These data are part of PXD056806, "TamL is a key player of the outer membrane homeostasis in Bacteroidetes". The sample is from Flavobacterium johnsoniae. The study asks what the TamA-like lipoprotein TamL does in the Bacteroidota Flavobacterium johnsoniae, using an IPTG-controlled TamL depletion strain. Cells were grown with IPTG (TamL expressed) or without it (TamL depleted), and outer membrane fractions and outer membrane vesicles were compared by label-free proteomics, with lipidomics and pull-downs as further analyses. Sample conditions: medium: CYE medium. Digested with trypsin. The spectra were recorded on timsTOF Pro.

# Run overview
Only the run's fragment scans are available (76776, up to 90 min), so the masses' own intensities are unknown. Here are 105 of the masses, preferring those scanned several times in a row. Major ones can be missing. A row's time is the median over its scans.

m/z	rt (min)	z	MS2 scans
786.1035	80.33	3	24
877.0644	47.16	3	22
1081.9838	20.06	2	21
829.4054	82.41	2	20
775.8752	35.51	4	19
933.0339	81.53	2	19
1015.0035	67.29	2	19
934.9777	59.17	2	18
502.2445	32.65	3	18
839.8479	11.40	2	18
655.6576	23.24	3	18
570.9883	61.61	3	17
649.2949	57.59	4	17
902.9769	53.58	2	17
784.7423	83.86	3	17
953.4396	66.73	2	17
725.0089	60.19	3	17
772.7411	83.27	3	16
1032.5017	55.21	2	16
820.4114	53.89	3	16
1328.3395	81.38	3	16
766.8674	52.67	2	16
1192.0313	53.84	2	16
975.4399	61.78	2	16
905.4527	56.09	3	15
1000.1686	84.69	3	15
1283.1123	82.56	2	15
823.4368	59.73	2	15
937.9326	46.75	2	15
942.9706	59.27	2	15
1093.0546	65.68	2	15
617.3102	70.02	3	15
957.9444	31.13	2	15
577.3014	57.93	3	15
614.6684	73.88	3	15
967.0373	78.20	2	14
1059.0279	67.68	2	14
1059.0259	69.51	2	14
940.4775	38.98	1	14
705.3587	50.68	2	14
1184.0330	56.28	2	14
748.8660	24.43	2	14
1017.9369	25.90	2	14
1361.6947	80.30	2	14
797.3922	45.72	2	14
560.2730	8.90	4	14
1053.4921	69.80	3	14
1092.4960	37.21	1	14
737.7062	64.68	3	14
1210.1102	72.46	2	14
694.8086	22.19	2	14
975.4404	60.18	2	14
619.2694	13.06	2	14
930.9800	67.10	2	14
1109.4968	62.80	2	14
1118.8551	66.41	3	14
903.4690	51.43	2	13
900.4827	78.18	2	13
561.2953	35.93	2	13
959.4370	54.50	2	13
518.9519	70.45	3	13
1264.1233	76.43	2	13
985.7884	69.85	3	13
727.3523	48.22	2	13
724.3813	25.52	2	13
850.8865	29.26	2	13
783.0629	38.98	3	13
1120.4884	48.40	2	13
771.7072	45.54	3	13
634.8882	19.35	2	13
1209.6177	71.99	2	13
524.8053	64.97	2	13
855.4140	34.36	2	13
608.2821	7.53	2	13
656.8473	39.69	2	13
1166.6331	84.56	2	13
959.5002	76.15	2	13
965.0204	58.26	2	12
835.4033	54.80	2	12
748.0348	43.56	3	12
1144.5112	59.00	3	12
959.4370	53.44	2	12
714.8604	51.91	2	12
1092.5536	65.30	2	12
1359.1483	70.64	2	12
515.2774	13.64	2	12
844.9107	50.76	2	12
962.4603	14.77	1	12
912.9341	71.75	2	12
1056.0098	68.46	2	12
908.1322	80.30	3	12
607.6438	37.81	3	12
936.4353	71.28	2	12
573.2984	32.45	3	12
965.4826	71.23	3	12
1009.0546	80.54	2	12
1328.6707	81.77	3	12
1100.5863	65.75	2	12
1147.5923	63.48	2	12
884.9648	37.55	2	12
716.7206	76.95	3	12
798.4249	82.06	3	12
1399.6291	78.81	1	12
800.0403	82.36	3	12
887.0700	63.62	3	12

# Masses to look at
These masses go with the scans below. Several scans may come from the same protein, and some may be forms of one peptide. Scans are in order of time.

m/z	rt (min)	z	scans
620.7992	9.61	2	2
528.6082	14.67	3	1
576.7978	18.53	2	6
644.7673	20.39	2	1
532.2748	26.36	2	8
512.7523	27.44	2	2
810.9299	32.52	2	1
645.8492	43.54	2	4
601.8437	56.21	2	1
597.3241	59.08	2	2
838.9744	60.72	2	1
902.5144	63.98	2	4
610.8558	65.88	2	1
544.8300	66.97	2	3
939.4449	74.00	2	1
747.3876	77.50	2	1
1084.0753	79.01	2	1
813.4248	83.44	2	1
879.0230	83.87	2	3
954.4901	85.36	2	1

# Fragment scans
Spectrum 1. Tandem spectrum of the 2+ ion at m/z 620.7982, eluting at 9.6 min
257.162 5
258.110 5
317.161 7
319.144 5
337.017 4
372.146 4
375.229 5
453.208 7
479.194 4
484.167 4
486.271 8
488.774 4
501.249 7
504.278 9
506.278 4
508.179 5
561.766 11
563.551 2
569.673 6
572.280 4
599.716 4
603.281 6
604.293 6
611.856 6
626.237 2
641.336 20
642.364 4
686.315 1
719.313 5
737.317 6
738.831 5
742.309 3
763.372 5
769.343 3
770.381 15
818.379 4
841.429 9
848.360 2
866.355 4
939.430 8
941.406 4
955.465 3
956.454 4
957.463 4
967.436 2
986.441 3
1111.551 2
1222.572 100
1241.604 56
Peak identities: 375.229 = y3 +TVR; 504.278 = y4 +E; 641.336 = y5 +H; 770.381 = y6 +E; 841.429 = y7 +A; 955.465 = y8 +N; 1111.551 = y10 +GV; 737.317 = b7; 866.355 = b8 +E; 257.162 = y2-NH3; 486.271 = y4-H2O; 453.208 = b5-H2O; 719.313 = b7-H2O; 848.360 = b8-H2O
Interpretation: EGVNAEHETVR [firm]
From: Aminomethyltransferase (gcvT, A0A1M7BDJ6)

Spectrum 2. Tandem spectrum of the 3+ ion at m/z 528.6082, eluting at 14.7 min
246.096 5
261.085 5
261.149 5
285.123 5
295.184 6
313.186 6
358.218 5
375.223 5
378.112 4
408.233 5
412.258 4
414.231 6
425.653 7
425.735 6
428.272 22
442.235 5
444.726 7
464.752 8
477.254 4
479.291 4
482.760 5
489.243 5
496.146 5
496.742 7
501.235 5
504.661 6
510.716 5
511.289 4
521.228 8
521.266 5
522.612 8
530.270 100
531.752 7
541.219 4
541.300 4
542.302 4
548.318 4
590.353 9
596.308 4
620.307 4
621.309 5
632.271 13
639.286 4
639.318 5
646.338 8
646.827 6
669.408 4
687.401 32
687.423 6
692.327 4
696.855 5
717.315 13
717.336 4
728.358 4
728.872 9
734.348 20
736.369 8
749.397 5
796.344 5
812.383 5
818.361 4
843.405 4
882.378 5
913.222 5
Peak identities: 375.223 = y3 +EVK; 590.353 = y5 +SK; 687.401 = y6 +P; 425.735 = y7++ +Y; 482.760 = y8++ +N; 646.827 = y11++ +NVD; 728.358 = y12++ +Y; 620.307 = b5; 734.348 = b6 +N; 531.752 = y9-NH3++; 717.315 = b6-NH3; 522.612 = precursor-H2O+++; 313.186 = int. PSK; 541.300 = int. PSKEV
Interpretation: KYNVDNYPSKEVK [firm]
From: Type I phosphodiesterase/nucleotide pyrophosphatase (Fjoh_0023, A5FP14)

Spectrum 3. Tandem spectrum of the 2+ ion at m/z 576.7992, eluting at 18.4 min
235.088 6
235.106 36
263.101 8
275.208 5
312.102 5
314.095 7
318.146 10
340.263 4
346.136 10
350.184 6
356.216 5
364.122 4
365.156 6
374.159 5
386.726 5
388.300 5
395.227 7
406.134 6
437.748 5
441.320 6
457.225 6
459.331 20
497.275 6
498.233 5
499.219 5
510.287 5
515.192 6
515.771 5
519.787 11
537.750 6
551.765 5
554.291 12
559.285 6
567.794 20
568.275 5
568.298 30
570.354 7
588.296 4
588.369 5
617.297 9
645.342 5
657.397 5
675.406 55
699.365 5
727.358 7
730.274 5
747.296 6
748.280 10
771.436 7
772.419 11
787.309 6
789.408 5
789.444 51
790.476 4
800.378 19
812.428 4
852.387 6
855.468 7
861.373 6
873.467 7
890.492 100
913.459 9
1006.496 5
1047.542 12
Peak identities: 275.208 = y2 +KK; 459.331 = y4 +AL; 588.369 = y5 +E; 675.406 = y6 +S; 789.444 = y7 +N; 395.227 = y7++; 890.492 = y8 +T; 263.101 = b2 +DF; 1006.496 = b9; 441.320 = y4-H2O; 570.354 = y5-H2O; 657.397 = y6-H2O; 771.436 = y7-H2O; 772.419 = y7-NH3; 873.467 = y8-NH3; 510.287 = y9-H2O++; 346.136 = b3-H2O; 747.296 = b7-H2O; 748.280 = b7-NH3; 861.373 = b8-NH3; 235.106 = a2; 567.794 = precursor-H2O++; 568.275 = precursor-NH3++
Interpretation: DFTNSEALKK [firm]
From: Aminomethyltransferase (gcvT, A0A1M7BDJ6)

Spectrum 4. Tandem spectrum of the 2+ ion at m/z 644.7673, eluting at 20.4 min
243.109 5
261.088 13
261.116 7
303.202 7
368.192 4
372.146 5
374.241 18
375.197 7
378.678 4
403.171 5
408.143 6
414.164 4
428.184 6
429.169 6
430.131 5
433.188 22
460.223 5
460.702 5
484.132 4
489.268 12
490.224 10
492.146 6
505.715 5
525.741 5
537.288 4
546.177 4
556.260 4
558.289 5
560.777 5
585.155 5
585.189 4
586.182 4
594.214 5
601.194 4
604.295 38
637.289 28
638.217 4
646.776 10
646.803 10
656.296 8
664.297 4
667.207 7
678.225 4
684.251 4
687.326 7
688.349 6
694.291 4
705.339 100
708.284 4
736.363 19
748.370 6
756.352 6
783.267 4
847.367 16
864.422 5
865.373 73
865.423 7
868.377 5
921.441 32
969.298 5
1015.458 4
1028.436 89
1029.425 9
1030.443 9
Peak identities: 303.202 = y3 +GVK; 374.241 = y4 +A; 489.268 = y5 +D; 604.295 = y6 +D; 705.339 = y7 +T; 865.373 = y8 +C[+57.0215]; 433.188 = y8++; 1028.436 = y9 +Y; 261.088 = b2 +EM; 687.326 = y7-H2O; 847.367 = y8-H2O; 505.715 = y9-H2O++
Interpretation: EMYC[+57.0215]TDDAGVK [firm]
From: Type I phosphodiesterase/nucleotide pyrophosphatase (Fjoh_0023, A5FP14)

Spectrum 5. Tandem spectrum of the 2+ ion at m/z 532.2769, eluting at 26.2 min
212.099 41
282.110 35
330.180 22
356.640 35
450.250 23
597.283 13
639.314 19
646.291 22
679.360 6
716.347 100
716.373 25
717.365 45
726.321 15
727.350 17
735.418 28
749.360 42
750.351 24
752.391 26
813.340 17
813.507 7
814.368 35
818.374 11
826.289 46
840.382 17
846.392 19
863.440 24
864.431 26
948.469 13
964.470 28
Peak identities: 716.347 = y7; 863.440 = y8 +F; 964.470 = y9 +T; 717.365 = b7; 846.392 = b8 +E; 330.180 = b3-H2O
Interpretation: VTFPNGTEAK [firm]
From: Type I phosphodiesterase/nucleotide pyrophosphatase (Fjoh_0023, A5FP14)

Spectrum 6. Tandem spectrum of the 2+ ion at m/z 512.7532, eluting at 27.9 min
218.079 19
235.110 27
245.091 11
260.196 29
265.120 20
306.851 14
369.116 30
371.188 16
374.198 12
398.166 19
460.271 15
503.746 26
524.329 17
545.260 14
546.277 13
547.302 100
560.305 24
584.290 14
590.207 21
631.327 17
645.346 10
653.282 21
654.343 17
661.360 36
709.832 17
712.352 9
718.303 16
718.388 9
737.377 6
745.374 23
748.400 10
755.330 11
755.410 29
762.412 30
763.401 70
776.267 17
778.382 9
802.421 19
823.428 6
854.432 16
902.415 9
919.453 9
Against scan 3, this peptide measures about 128.09 Da lighter. Moved by the same mass: that scan's y5 to 460.271 (y4 here), y6 to 547.302 (y5 here), y7 to 661.360 (y6 here), y8 to 762.412 (y7 here).
Peak identities: 260.196 = y2 +LK; 460.271 = y4 +EA; 547.302 = y5 +S; 661.360 = y6 +N; 762.412 = y7 +T; 745.374 = y7-NH3; 245.091 = b2-H2O; 235.110 = a2; 503.746 = precursor-H2O++
Interpretation: DFTNSEALK [firm]
From: Aminomethyltransferase (gcvT, A0A1M7BDJ6)

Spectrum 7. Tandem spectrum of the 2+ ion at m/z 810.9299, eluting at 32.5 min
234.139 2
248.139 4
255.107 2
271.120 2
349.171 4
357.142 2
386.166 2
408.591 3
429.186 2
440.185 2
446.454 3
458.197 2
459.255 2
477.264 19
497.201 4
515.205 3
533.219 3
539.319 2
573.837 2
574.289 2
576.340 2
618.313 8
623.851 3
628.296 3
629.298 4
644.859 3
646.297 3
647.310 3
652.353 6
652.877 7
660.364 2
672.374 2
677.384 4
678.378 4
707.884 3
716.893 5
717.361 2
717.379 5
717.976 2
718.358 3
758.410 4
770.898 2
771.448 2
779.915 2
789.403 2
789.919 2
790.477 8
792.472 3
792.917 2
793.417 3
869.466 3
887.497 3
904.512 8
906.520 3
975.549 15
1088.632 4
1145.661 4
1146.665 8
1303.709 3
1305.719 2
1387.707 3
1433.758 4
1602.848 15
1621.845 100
Peak identities: 349.171 = y3 +DSK; 477.264 = y4 +K; 576.340 = y5 +V; 677.384 = y6 +T; 790.477 = y7 +L; 904.512 = y8 +N; 975.549 = y9 +A; 1088.632 = y10 +I; 1145.661 = y11 +G; 623.851 = y12++ +T; 1303.709 = y13 +G; 652.353 = y13++; 716.893 = y14++ +E; 533.219 = b6; 646.297 = b7 +I; 1387.707 = b14; 459.255 = y4-H2O; 660.364 = y6-NH3; 887.497 = y8-NH3; 707.884 = y14-H2O++; 758.410 = y15-H2O++; 357.142 = b4-H2O; 515.205 = b6-H2O; 628.296 = b7-H2O; 618.313 = a7
Interpretation: STEGTGIANLTVKDSK [firm]
From: YceI-like domain-containing protein (SAMN05444388_101122, A0A1M5FVA0)

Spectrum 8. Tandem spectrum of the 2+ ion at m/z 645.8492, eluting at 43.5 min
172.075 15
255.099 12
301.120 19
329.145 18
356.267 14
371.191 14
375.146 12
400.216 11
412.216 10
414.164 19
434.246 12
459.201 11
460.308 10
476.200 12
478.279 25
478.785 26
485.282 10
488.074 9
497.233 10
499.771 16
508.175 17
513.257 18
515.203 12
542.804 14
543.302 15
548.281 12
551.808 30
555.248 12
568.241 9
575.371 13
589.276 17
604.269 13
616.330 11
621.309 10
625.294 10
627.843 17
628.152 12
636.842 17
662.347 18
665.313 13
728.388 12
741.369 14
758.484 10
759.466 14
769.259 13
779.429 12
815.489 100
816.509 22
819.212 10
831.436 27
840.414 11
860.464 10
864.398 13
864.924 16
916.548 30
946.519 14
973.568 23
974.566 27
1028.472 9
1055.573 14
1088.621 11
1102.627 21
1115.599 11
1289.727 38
Against scan 7, this peptide measures about 330.16 Da lighter. Shifted by that mass, divided by the ion's charge: that scan's y7 to 460.308 (y4 here), y10 to 758.484 (y7 here), y11 to 815.489 (y8 here), y13 to 973.568 (y10 here), y14++ to 551.808 (y11++ here).
Peak identities: 460.308 = y4; 758.484 = y7 +IAN; 815.489 = y8 +G; 916.548 = y9 +T; 973.568 = y10 +G; 1102.627 = y11 +E; 551.808 = y11++; 375.146 = b4; 476.200 = b5 +T; 478.279 = y10-H2O++; 542.804 = y11-H2O++; 543.302 = y11-NH3++; 515.203 = b6-H2O; 1028.472 = b11-NH3; 636.842 = precursor-H2O++; 400.216 = int. ANLT; 478.785 = y10-H2O++ isotope; 974.566 = y10 isotope
Interpretation: STEGTGIANLTVK [firm]
From: YceI-like domain-containing protein (SAMN05444388_101122, A0A1M5FVA0)

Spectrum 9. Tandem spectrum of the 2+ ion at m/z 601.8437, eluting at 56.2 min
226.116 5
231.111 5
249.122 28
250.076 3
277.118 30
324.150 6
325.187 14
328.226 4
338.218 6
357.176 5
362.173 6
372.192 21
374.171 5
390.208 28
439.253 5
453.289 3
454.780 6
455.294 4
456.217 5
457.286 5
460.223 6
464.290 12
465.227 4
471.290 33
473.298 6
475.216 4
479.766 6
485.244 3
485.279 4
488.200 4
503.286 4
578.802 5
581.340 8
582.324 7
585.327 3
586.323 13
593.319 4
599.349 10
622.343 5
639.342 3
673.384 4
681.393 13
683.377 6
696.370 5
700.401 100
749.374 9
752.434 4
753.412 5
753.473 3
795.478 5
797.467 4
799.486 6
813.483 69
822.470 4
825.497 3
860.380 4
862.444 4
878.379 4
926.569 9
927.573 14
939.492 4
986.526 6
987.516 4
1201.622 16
Peak identities: 471.290 = y4; 599.349 = y5 +Q; 700.401 = y6 +T; 813.483 = y7 +I; 926.569 = y8 +L; 277.118 = b2 +EF; 390.208 = b3 +L; 503.286 = b4 +I; 582.324 = y5-NH3; 683.377 = y6-NH3; 795.478 = y7-H2O; 454.780 = y8-H2O++; 372.192 = b3-H2O; 485.279 = b4-H2O; 586.323 = b5-H2O; 939.492 = b8-H2O; 249.122 = a2; 593.319 = precursor-NH3++; 226.116 = int. QP; 325.187 = int. PQV; 328.226 = int. LIT
Interpretation: EFLITQPQVK [firm]
From: Type I phosphodiesterase/nucleotide pyrophosphatase (Fjoh_0023, A5FP14)

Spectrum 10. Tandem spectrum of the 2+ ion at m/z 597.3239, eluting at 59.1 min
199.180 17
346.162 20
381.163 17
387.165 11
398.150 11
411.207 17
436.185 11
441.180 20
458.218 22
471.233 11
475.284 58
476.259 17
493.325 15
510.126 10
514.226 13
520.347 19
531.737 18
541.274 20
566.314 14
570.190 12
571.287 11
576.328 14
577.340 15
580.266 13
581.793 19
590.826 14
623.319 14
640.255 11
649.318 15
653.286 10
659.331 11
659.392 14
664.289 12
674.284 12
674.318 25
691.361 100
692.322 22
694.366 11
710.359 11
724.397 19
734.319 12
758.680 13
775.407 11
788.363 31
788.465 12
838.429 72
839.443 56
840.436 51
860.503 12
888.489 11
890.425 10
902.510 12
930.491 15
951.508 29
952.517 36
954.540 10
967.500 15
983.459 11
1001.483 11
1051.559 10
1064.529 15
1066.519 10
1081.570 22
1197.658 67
Peak identities: 475.284 = y4; 576.328 = y5 +T; 691.361 = y6 +D; 838.429 = y7 +F; 951.508 = y8 +I; 476.259 = y8++; 411.207 = y7-NH3++
Interpretation: EIIFDTSQIK [firm]
From: Cl-channel, voltage-gated family protein (Fjoh_4402, A5FBK4)

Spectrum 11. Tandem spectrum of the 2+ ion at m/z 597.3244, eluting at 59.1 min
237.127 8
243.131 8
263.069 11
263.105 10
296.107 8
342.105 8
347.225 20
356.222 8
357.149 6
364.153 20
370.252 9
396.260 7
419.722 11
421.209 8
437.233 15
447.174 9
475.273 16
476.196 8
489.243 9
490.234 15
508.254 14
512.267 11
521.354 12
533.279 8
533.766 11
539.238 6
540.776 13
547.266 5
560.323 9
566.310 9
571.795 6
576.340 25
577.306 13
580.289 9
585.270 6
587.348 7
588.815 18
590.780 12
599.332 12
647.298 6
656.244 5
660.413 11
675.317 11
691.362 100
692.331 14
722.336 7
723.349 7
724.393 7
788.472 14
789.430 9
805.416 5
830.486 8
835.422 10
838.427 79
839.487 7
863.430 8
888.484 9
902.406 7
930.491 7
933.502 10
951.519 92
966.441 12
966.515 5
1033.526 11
The same precursor as scan 10 and at about the same time. The peaks in common include that scan's y5, y6, y7 and y8.
Peak identities: 576.340 = y5; 691.362 = y6 +D; 838.427 = y7 +F; 419.722 = y7++; 951.519 = y8 +I; 243.131 = b2 +EI; 356.222 = b3 +I; 933.502 = y8-H2O; 588.815 = precursor-NH3++; 364.153 = int. FDT
Interpretation: EIIFDTSQIK [good]
From: Cl-channel, voltage-gated family protein (Fjoh_4402, A5FBK4)

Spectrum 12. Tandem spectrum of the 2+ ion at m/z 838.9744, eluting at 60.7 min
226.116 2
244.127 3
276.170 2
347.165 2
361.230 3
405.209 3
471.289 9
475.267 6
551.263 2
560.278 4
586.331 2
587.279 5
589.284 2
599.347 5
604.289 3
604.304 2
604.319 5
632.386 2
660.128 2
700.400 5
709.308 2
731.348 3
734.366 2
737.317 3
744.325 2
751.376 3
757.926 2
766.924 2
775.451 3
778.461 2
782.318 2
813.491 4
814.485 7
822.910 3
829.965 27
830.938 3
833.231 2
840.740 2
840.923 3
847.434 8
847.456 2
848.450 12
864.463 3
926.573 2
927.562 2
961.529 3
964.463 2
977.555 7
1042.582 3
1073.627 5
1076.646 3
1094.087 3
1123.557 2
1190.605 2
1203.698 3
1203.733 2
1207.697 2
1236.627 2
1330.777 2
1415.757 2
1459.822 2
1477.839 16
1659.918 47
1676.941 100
Relative to scan 9, this peptide measures about 474.26 Da heavier. Recurring here: scan 9's y4, y5, y6, y7 and y8. Moved by the same mass: scan 9's b2 to 751.376 (b6 here), b3 to 864.463 (b7 here), b4 to 977.555 (b8 here).
Peak identities: 471.289 = y4; 599.347 = y5 +Q; 700.400 = y6 +T; 813.491 = y7 +I; 926.573 = y8 +L; 1073.627 = y9 +F; 1330.777 = y11 +KE; 1477.839 = y12 +F; 347.165 = b3 +QAF; 475.267 = b4 +K; 604.304 = b5 +E; 751.376 = b6 +F; 864.463 = b7 +L; 977.555 = b8 +I; 1459.822 = y12-H2O; 587.279 = b5-NH3; 847.434 = b7-NH3; 829.965 = precursor-H2O++; 1676.941 = precursor
Interpretation: QAFKEFLITQPQVK [firm]
From: Type I phosphodiesterase/nucleotide pyrophosphatase (Fjoh_0023, A5FP14)

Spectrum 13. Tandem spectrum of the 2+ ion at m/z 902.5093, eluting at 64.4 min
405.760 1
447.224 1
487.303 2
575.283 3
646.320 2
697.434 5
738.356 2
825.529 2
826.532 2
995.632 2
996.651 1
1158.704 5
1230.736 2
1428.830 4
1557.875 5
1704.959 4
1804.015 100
Peak identities: 487.303 = y5; 697.434 = y7 +PI; 825.529 = y8 +K; 995.632 = y10 +GI; 1158.704 = y11 +Y; 1428.830 = y15; 1557.875 = y16 +E; 1704.959 = y17 +F; 447.224 = b4; 575.283 = b6 +GA; 646.320 = b7 +A; 1804.015 = precursor
Interpretation: VFEAGAAYGIKPIGLAAR [firm]
From: Aminomethyltransferase (gcvT, A0A1M7BDJ6)

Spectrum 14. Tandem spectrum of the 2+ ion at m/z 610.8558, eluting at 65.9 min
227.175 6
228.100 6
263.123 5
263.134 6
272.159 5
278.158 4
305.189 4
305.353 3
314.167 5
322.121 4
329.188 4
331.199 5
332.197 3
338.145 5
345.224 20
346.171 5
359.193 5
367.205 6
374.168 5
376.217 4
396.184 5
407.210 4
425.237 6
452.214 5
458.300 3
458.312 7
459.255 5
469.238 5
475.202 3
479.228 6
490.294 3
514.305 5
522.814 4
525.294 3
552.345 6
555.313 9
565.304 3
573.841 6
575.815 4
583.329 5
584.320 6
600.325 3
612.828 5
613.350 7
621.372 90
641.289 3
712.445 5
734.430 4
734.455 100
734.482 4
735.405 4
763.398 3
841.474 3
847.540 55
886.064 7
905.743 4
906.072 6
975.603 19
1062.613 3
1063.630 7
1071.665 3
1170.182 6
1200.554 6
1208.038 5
Peak identities: 345.224 = y3 +VAR; 458.312 = y4 +I; 621.372 = y5 +Y; 734.455 = y6 +L; 847.540 = y7 +I; 975.603 = y8 +Q; 374.168 = b4; 763.398 = b7 +ILY; 522.814 = y9-H2O++; 228.100 = b3-H2O; 469.238 = b5-H2O; 346.171 = a4; 735.405 = a7; 227.175 = int. IL
Interpretation: GTSQILYIVAR [firm]
From: Cl-channel, voltage-gated family protein (Fjoh_4402, A5FBK4)

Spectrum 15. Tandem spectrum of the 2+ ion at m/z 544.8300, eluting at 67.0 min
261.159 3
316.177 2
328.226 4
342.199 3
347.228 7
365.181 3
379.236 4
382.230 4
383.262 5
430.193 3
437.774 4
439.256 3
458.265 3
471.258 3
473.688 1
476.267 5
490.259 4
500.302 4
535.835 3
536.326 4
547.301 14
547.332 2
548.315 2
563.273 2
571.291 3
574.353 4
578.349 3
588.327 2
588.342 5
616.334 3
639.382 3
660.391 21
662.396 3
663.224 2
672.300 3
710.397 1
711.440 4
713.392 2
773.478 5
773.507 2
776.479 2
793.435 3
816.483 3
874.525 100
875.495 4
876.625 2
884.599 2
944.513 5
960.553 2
Peak identities: 347.228 = y3 +SLK; 476.267 = y4 +E; 547.301 = y5 +A; 660.391 = y6 +L; 773.478 = y7 +L; 874.525 = y8 +T; 437.774 = y8++; 458.265 = y4-H2O; 535.835 = precursor-H2O++; 536.326 = precursor-NH3++
Interpretation: TITLLAESLK [firm]
From: YceI-like domain-containing protein (SAMN05444388_101122, A0A1M5FVA0)

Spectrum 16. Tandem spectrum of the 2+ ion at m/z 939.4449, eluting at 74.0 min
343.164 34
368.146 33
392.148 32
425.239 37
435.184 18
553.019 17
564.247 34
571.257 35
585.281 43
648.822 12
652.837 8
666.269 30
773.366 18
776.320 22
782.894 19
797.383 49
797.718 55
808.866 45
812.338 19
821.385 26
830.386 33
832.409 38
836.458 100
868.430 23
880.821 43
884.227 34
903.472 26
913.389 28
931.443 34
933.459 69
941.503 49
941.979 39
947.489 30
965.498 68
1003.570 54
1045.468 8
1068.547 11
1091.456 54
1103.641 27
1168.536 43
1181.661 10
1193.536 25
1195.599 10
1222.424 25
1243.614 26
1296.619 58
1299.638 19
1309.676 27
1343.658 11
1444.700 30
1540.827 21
Peak identities: 836.458 = y8; 965.498 = y9 +E; 1195.599 = y11 +ET; 1296.619 = y12 +T; 648.822 = y12++; 830.386 = y15++ +ESF; 435.184 = b4; 812.338 = b7 +FTE; 913.389 = b8 +T; 947.489 = y9-H2O; 821.385 = y15-H2O++; 564.247 = b5-H2O
Interpretation: AFESFTETEN[+0.9840]GISAFVK [fair]
From: Ribosomal protein L11 methyltransferase (prmA, A5FE47), if the peptide is right

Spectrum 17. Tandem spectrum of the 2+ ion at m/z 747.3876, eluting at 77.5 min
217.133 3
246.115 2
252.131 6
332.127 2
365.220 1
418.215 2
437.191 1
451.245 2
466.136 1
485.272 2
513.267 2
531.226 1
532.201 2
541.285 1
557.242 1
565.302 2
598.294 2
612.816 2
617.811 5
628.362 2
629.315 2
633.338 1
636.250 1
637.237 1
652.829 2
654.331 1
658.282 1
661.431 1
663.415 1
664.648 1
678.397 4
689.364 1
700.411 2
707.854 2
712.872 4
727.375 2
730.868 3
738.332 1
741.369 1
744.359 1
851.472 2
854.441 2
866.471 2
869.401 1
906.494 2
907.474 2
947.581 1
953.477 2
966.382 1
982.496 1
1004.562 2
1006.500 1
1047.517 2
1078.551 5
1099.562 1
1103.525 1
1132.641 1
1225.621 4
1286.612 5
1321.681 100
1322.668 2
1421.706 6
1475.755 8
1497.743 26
Peak identities: 365.220 = y3 +FAK; 565.302 = y5 +AE; 906.494 = y8 +DLL; 612.816 = y11++ +FGN; 1321.681 = y12 +P; 652.829 = y12-NH3++; 252.131 = b3-H2O; 982.496 = b10-H2O
Interpretation: ATPFGNDLLAEFAK [good]
From: Type I phosphodiesterase/nucleotide pyrophosphatase (Fjoh_0023, A5FP14)

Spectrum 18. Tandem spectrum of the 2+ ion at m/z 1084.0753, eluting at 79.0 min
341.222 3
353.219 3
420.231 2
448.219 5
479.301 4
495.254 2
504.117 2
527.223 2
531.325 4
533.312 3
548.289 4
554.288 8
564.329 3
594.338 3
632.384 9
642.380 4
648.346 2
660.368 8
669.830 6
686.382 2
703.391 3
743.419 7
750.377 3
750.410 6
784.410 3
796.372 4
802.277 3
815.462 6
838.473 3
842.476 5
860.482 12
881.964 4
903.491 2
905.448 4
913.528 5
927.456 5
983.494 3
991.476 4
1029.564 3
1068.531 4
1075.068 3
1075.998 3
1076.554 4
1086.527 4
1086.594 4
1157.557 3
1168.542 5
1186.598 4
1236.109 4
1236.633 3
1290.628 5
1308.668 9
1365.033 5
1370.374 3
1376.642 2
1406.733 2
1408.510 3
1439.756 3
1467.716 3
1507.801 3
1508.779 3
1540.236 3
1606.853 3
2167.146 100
Peak identities: 750.410 = y6; 1236.633 = y11; 1406.733 = y13 +VA; 1507.801 = y14 +T; 1606.853 = y15 +V; 341.222 = b4; 660.368 = b7 +GYV; 860.482 = b9 +TV; 531.325 = y4-NH3; 1290.628 = y12-NH3; 905.448 = y17-NH3++; 743.419 = b8-H2O; 842.476 = b9-H2O; 913.528 = b10-H2O; 1186.598 = b13-NH3; 632.384 = a7; 1075.068 = precursor-H2O++; 2167.146 = precursor
Interpretation: GIGLGYVTVANSAVDSDIFIR [good]
From: Aminomethyltransferase (gcvT, A0A1M7BDJ6)

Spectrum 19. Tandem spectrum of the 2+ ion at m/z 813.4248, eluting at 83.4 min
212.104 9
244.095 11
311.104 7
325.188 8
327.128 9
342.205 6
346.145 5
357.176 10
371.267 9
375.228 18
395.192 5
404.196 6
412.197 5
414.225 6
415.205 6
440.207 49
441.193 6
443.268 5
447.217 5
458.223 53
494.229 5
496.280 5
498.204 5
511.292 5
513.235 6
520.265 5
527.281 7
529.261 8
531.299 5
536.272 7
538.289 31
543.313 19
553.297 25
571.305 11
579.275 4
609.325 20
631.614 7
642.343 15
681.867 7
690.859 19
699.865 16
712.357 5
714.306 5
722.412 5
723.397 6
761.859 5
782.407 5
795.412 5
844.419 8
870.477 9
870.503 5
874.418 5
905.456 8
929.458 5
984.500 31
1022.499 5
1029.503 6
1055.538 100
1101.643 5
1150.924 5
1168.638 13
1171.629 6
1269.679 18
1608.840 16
Peak identities: 375.228 = y3 +LDK; 538.289 = y4 +Y; 609.325 = y5 +A; 722.412 = y6 +L; 984.500 = y8 +DF; 1055.538 = y9 +A; 1168.638 = y10 +I; 1269.679 = y11 +T; 357.176 = b3 +LDQ; 458.223 = b4 +T; 571.305 = b5 +I; 642.343 = b6 +A; 690.859 = y12-NH3++; 440.207 = b4-H2O; 441.193 = b4-NH3; 553.297 = b5-H2O; 543.313 = a5; 244.095 = int. DQ
Interpretation: LDQTIADFLAYLDK [firm]
From: Type I phosphodiesterase/nucleotide pyrophosphatase (Fjoh_0023, A5FP14)

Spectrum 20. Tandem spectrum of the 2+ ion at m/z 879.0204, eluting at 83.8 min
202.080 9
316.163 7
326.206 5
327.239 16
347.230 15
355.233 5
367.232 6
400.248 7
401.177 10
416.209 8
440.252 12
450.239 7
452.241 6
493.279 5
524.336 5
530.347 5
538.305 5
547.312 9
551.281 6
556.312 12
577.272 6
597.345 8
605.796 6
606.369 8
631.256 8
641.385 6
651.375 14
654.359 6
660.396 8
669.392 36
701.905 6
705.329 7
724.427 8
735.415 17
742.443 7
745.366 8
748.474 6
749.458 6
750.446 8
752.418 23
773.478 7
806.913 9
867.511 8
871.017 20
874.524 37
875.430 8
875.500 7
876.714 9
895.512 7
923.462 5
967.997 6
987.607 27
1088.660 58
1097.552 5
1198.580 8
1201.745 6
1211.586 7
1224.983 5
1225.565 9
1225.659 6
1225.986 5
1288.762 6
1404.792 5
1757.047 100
Relative to scan 15, this peptide measures about 668.38 Da heavier. The peaks in common include scan 15's y3, y5, y6, y7 and y8.
Peak identities: 347.230 = y3 +SLK; 547.312 = y5 +AE; 660.396 = y6 +L; 773.478 = y7 +L; 874.524 = y8 +T; 987.607 = y9 +I; 1088.660 = y10 +T; 1201.745 = y11 +L; 1288.762 = y12 +S; 701.905 = y13++ +N; 355.233 = b4; 556.312 = b6 +NS; 669.392 = b7 +L; 749.458 = y14-H2O++; 538.305 = b6-H2O; 651.375 = b7-H2O; 752.418 = b8-H2O; 327.239 = a4; 1757.047 = precursor
Interpretation: LAGINSLTITLLAESLK [firm]
From: YceI-like domain-containing protein (SAMN05444388_101122, A0A1M5FVA0)

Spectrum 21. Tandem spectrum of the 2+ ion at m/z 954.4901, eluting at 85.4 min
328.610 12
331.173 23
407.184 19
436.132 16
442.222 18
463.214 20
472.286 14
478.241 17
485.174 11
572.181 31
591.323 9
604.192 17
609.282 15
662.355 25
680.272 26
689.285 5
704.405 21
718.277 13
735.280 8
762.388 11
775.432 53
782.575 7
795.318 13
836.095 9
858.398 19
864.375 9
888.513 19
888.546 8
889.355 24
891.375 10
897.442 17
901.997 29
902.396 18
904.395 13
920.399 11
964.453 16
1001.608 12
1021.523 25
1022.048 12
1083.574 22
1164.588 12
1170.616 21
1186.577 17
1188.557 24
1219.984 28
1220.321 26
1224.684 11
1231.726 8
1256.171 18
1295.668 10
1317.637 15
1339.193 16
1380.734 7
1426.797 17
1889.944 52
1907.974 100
Peak identities: 478.241 = y4; 591.323 = y5 +L; 704.405 = y6 +I; 775.432 = y7 +A; 888.513 = y8 +L; 1001.608 = y9 +I; 735.280 = b7; 1317.637 = b13; 889.355 = b9-H2O; 1186.577 = b12-H2O; 1907.974 = precursor
Interpretation: TLDMGC[+57.0215]GTAILAILAEMK [good]
From: Ribosomal protein L11 methyltransferase (prmA, A5FE47)

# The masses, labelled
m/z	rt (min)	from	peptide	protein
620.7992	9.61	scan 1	EGVNAEHETVR	gcvT
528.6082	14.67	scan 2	KYNVDNYPSKEVK	Type I phosphodiesterase/nucleotide pyrophosphatase (A5FP14)
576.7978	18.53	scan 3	DFTNSEALKK	gcvT
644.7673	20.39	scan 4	EMYC[+57.0215]TDDAGVK	Type I phosphodiesterase/nucleotide pyrophosphatase (A5FP14)
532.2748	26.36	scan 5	VTFPNGTEAK	Type I phosphodiesterase/nucleotide pyrophosphatase (A5FP14)
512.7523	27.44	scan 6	DFTNSEALK	gcvT
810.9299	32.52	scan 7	STEGTGIANLTVKDSK	YceI-like domain-containing protein (A0A1M5FVA0)
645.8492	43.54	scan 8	STEGTGIANLTVK	YceI-like domain-containing protein (A0A1M5FVA0)
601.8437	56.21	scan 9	EFLITQPQVK	Type I phosphodiesterase/nucleotide pyrophosphatase (A5FP14)
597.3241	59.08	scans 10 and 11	EIIFDTSQIK	Cl-channel, voltage-gated family protein (A5FBK4)
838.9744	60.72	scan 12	QAFKEFLITQPQVK	Type I phosphodiesterase/nucleotide pyrophosphatase (A5FP14)
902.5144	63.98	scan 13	VFEAGAAYGIKPIGLAAR	gcvT
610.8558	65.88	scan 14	GTSQILYIVAR	Cl-channel, voltage-gated family protein (A5FBK4)
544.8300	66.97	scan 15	TITLLAESLK	YceI-like domain-containing protein (A0A1M5FVA0)
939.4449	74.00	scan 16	AFESFTETEN[+0.9840]GISAFVK (uncertain)	prmA, if the peptide is right
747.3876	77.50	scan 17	ATPFGNDLLAEFAK	Type I phosphodiesterase/nucleotide pyrophosphatase (A5FP14)
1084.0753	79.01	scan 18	GIGLGYVTVANSAVDSDIFIR	gcvT
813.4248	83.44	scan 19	LDQTIADFLAYLDK	Type I phosphodiesterase/nucleotide pyrophosphatase (A5FP14)
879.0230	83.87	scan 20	LAGINSLTITLLAESLK	YceI-like domain-containing protein (A0A1M5FVA0)
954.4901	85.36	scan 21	TLDMGC[+57.0215]GTAILAILAEMK	prmA

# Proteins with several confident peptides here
- Scans 1, 3, 6, 13 and 18: 5 peptides of Aminomethyltransferase (gcvT, A0A1M7BDJ6). These scans cover residues 30-40, 210-227, 263-272 and 322-342 of its 360 residues.
- Scans 2, 4, 5, 9, 12, 17 and 19: 7 peptides of Type I phosphodiesterase/nucleotide pyrophosphatase (Fjoh_0023, A5FP14). These scans cover residues 103-113, 259-272, 317-330, 358-370, 413-426 and 520-529 of its 539 residues.
- Scans 7, 8, 15 and 20: 4 peptides of YceI-like domain-containing protein (SAMN05444388_101122, A0A1M5FVA0). These scans cover residues 50-82 of its 187 residues.
- Scans 10, 11 and 14: 2 peptides of Cl-channel, voltage-gated family protein (Fjoh_4402, A5FBK4). These scans cover residues 97-107 and 521-530 of its 598 residues.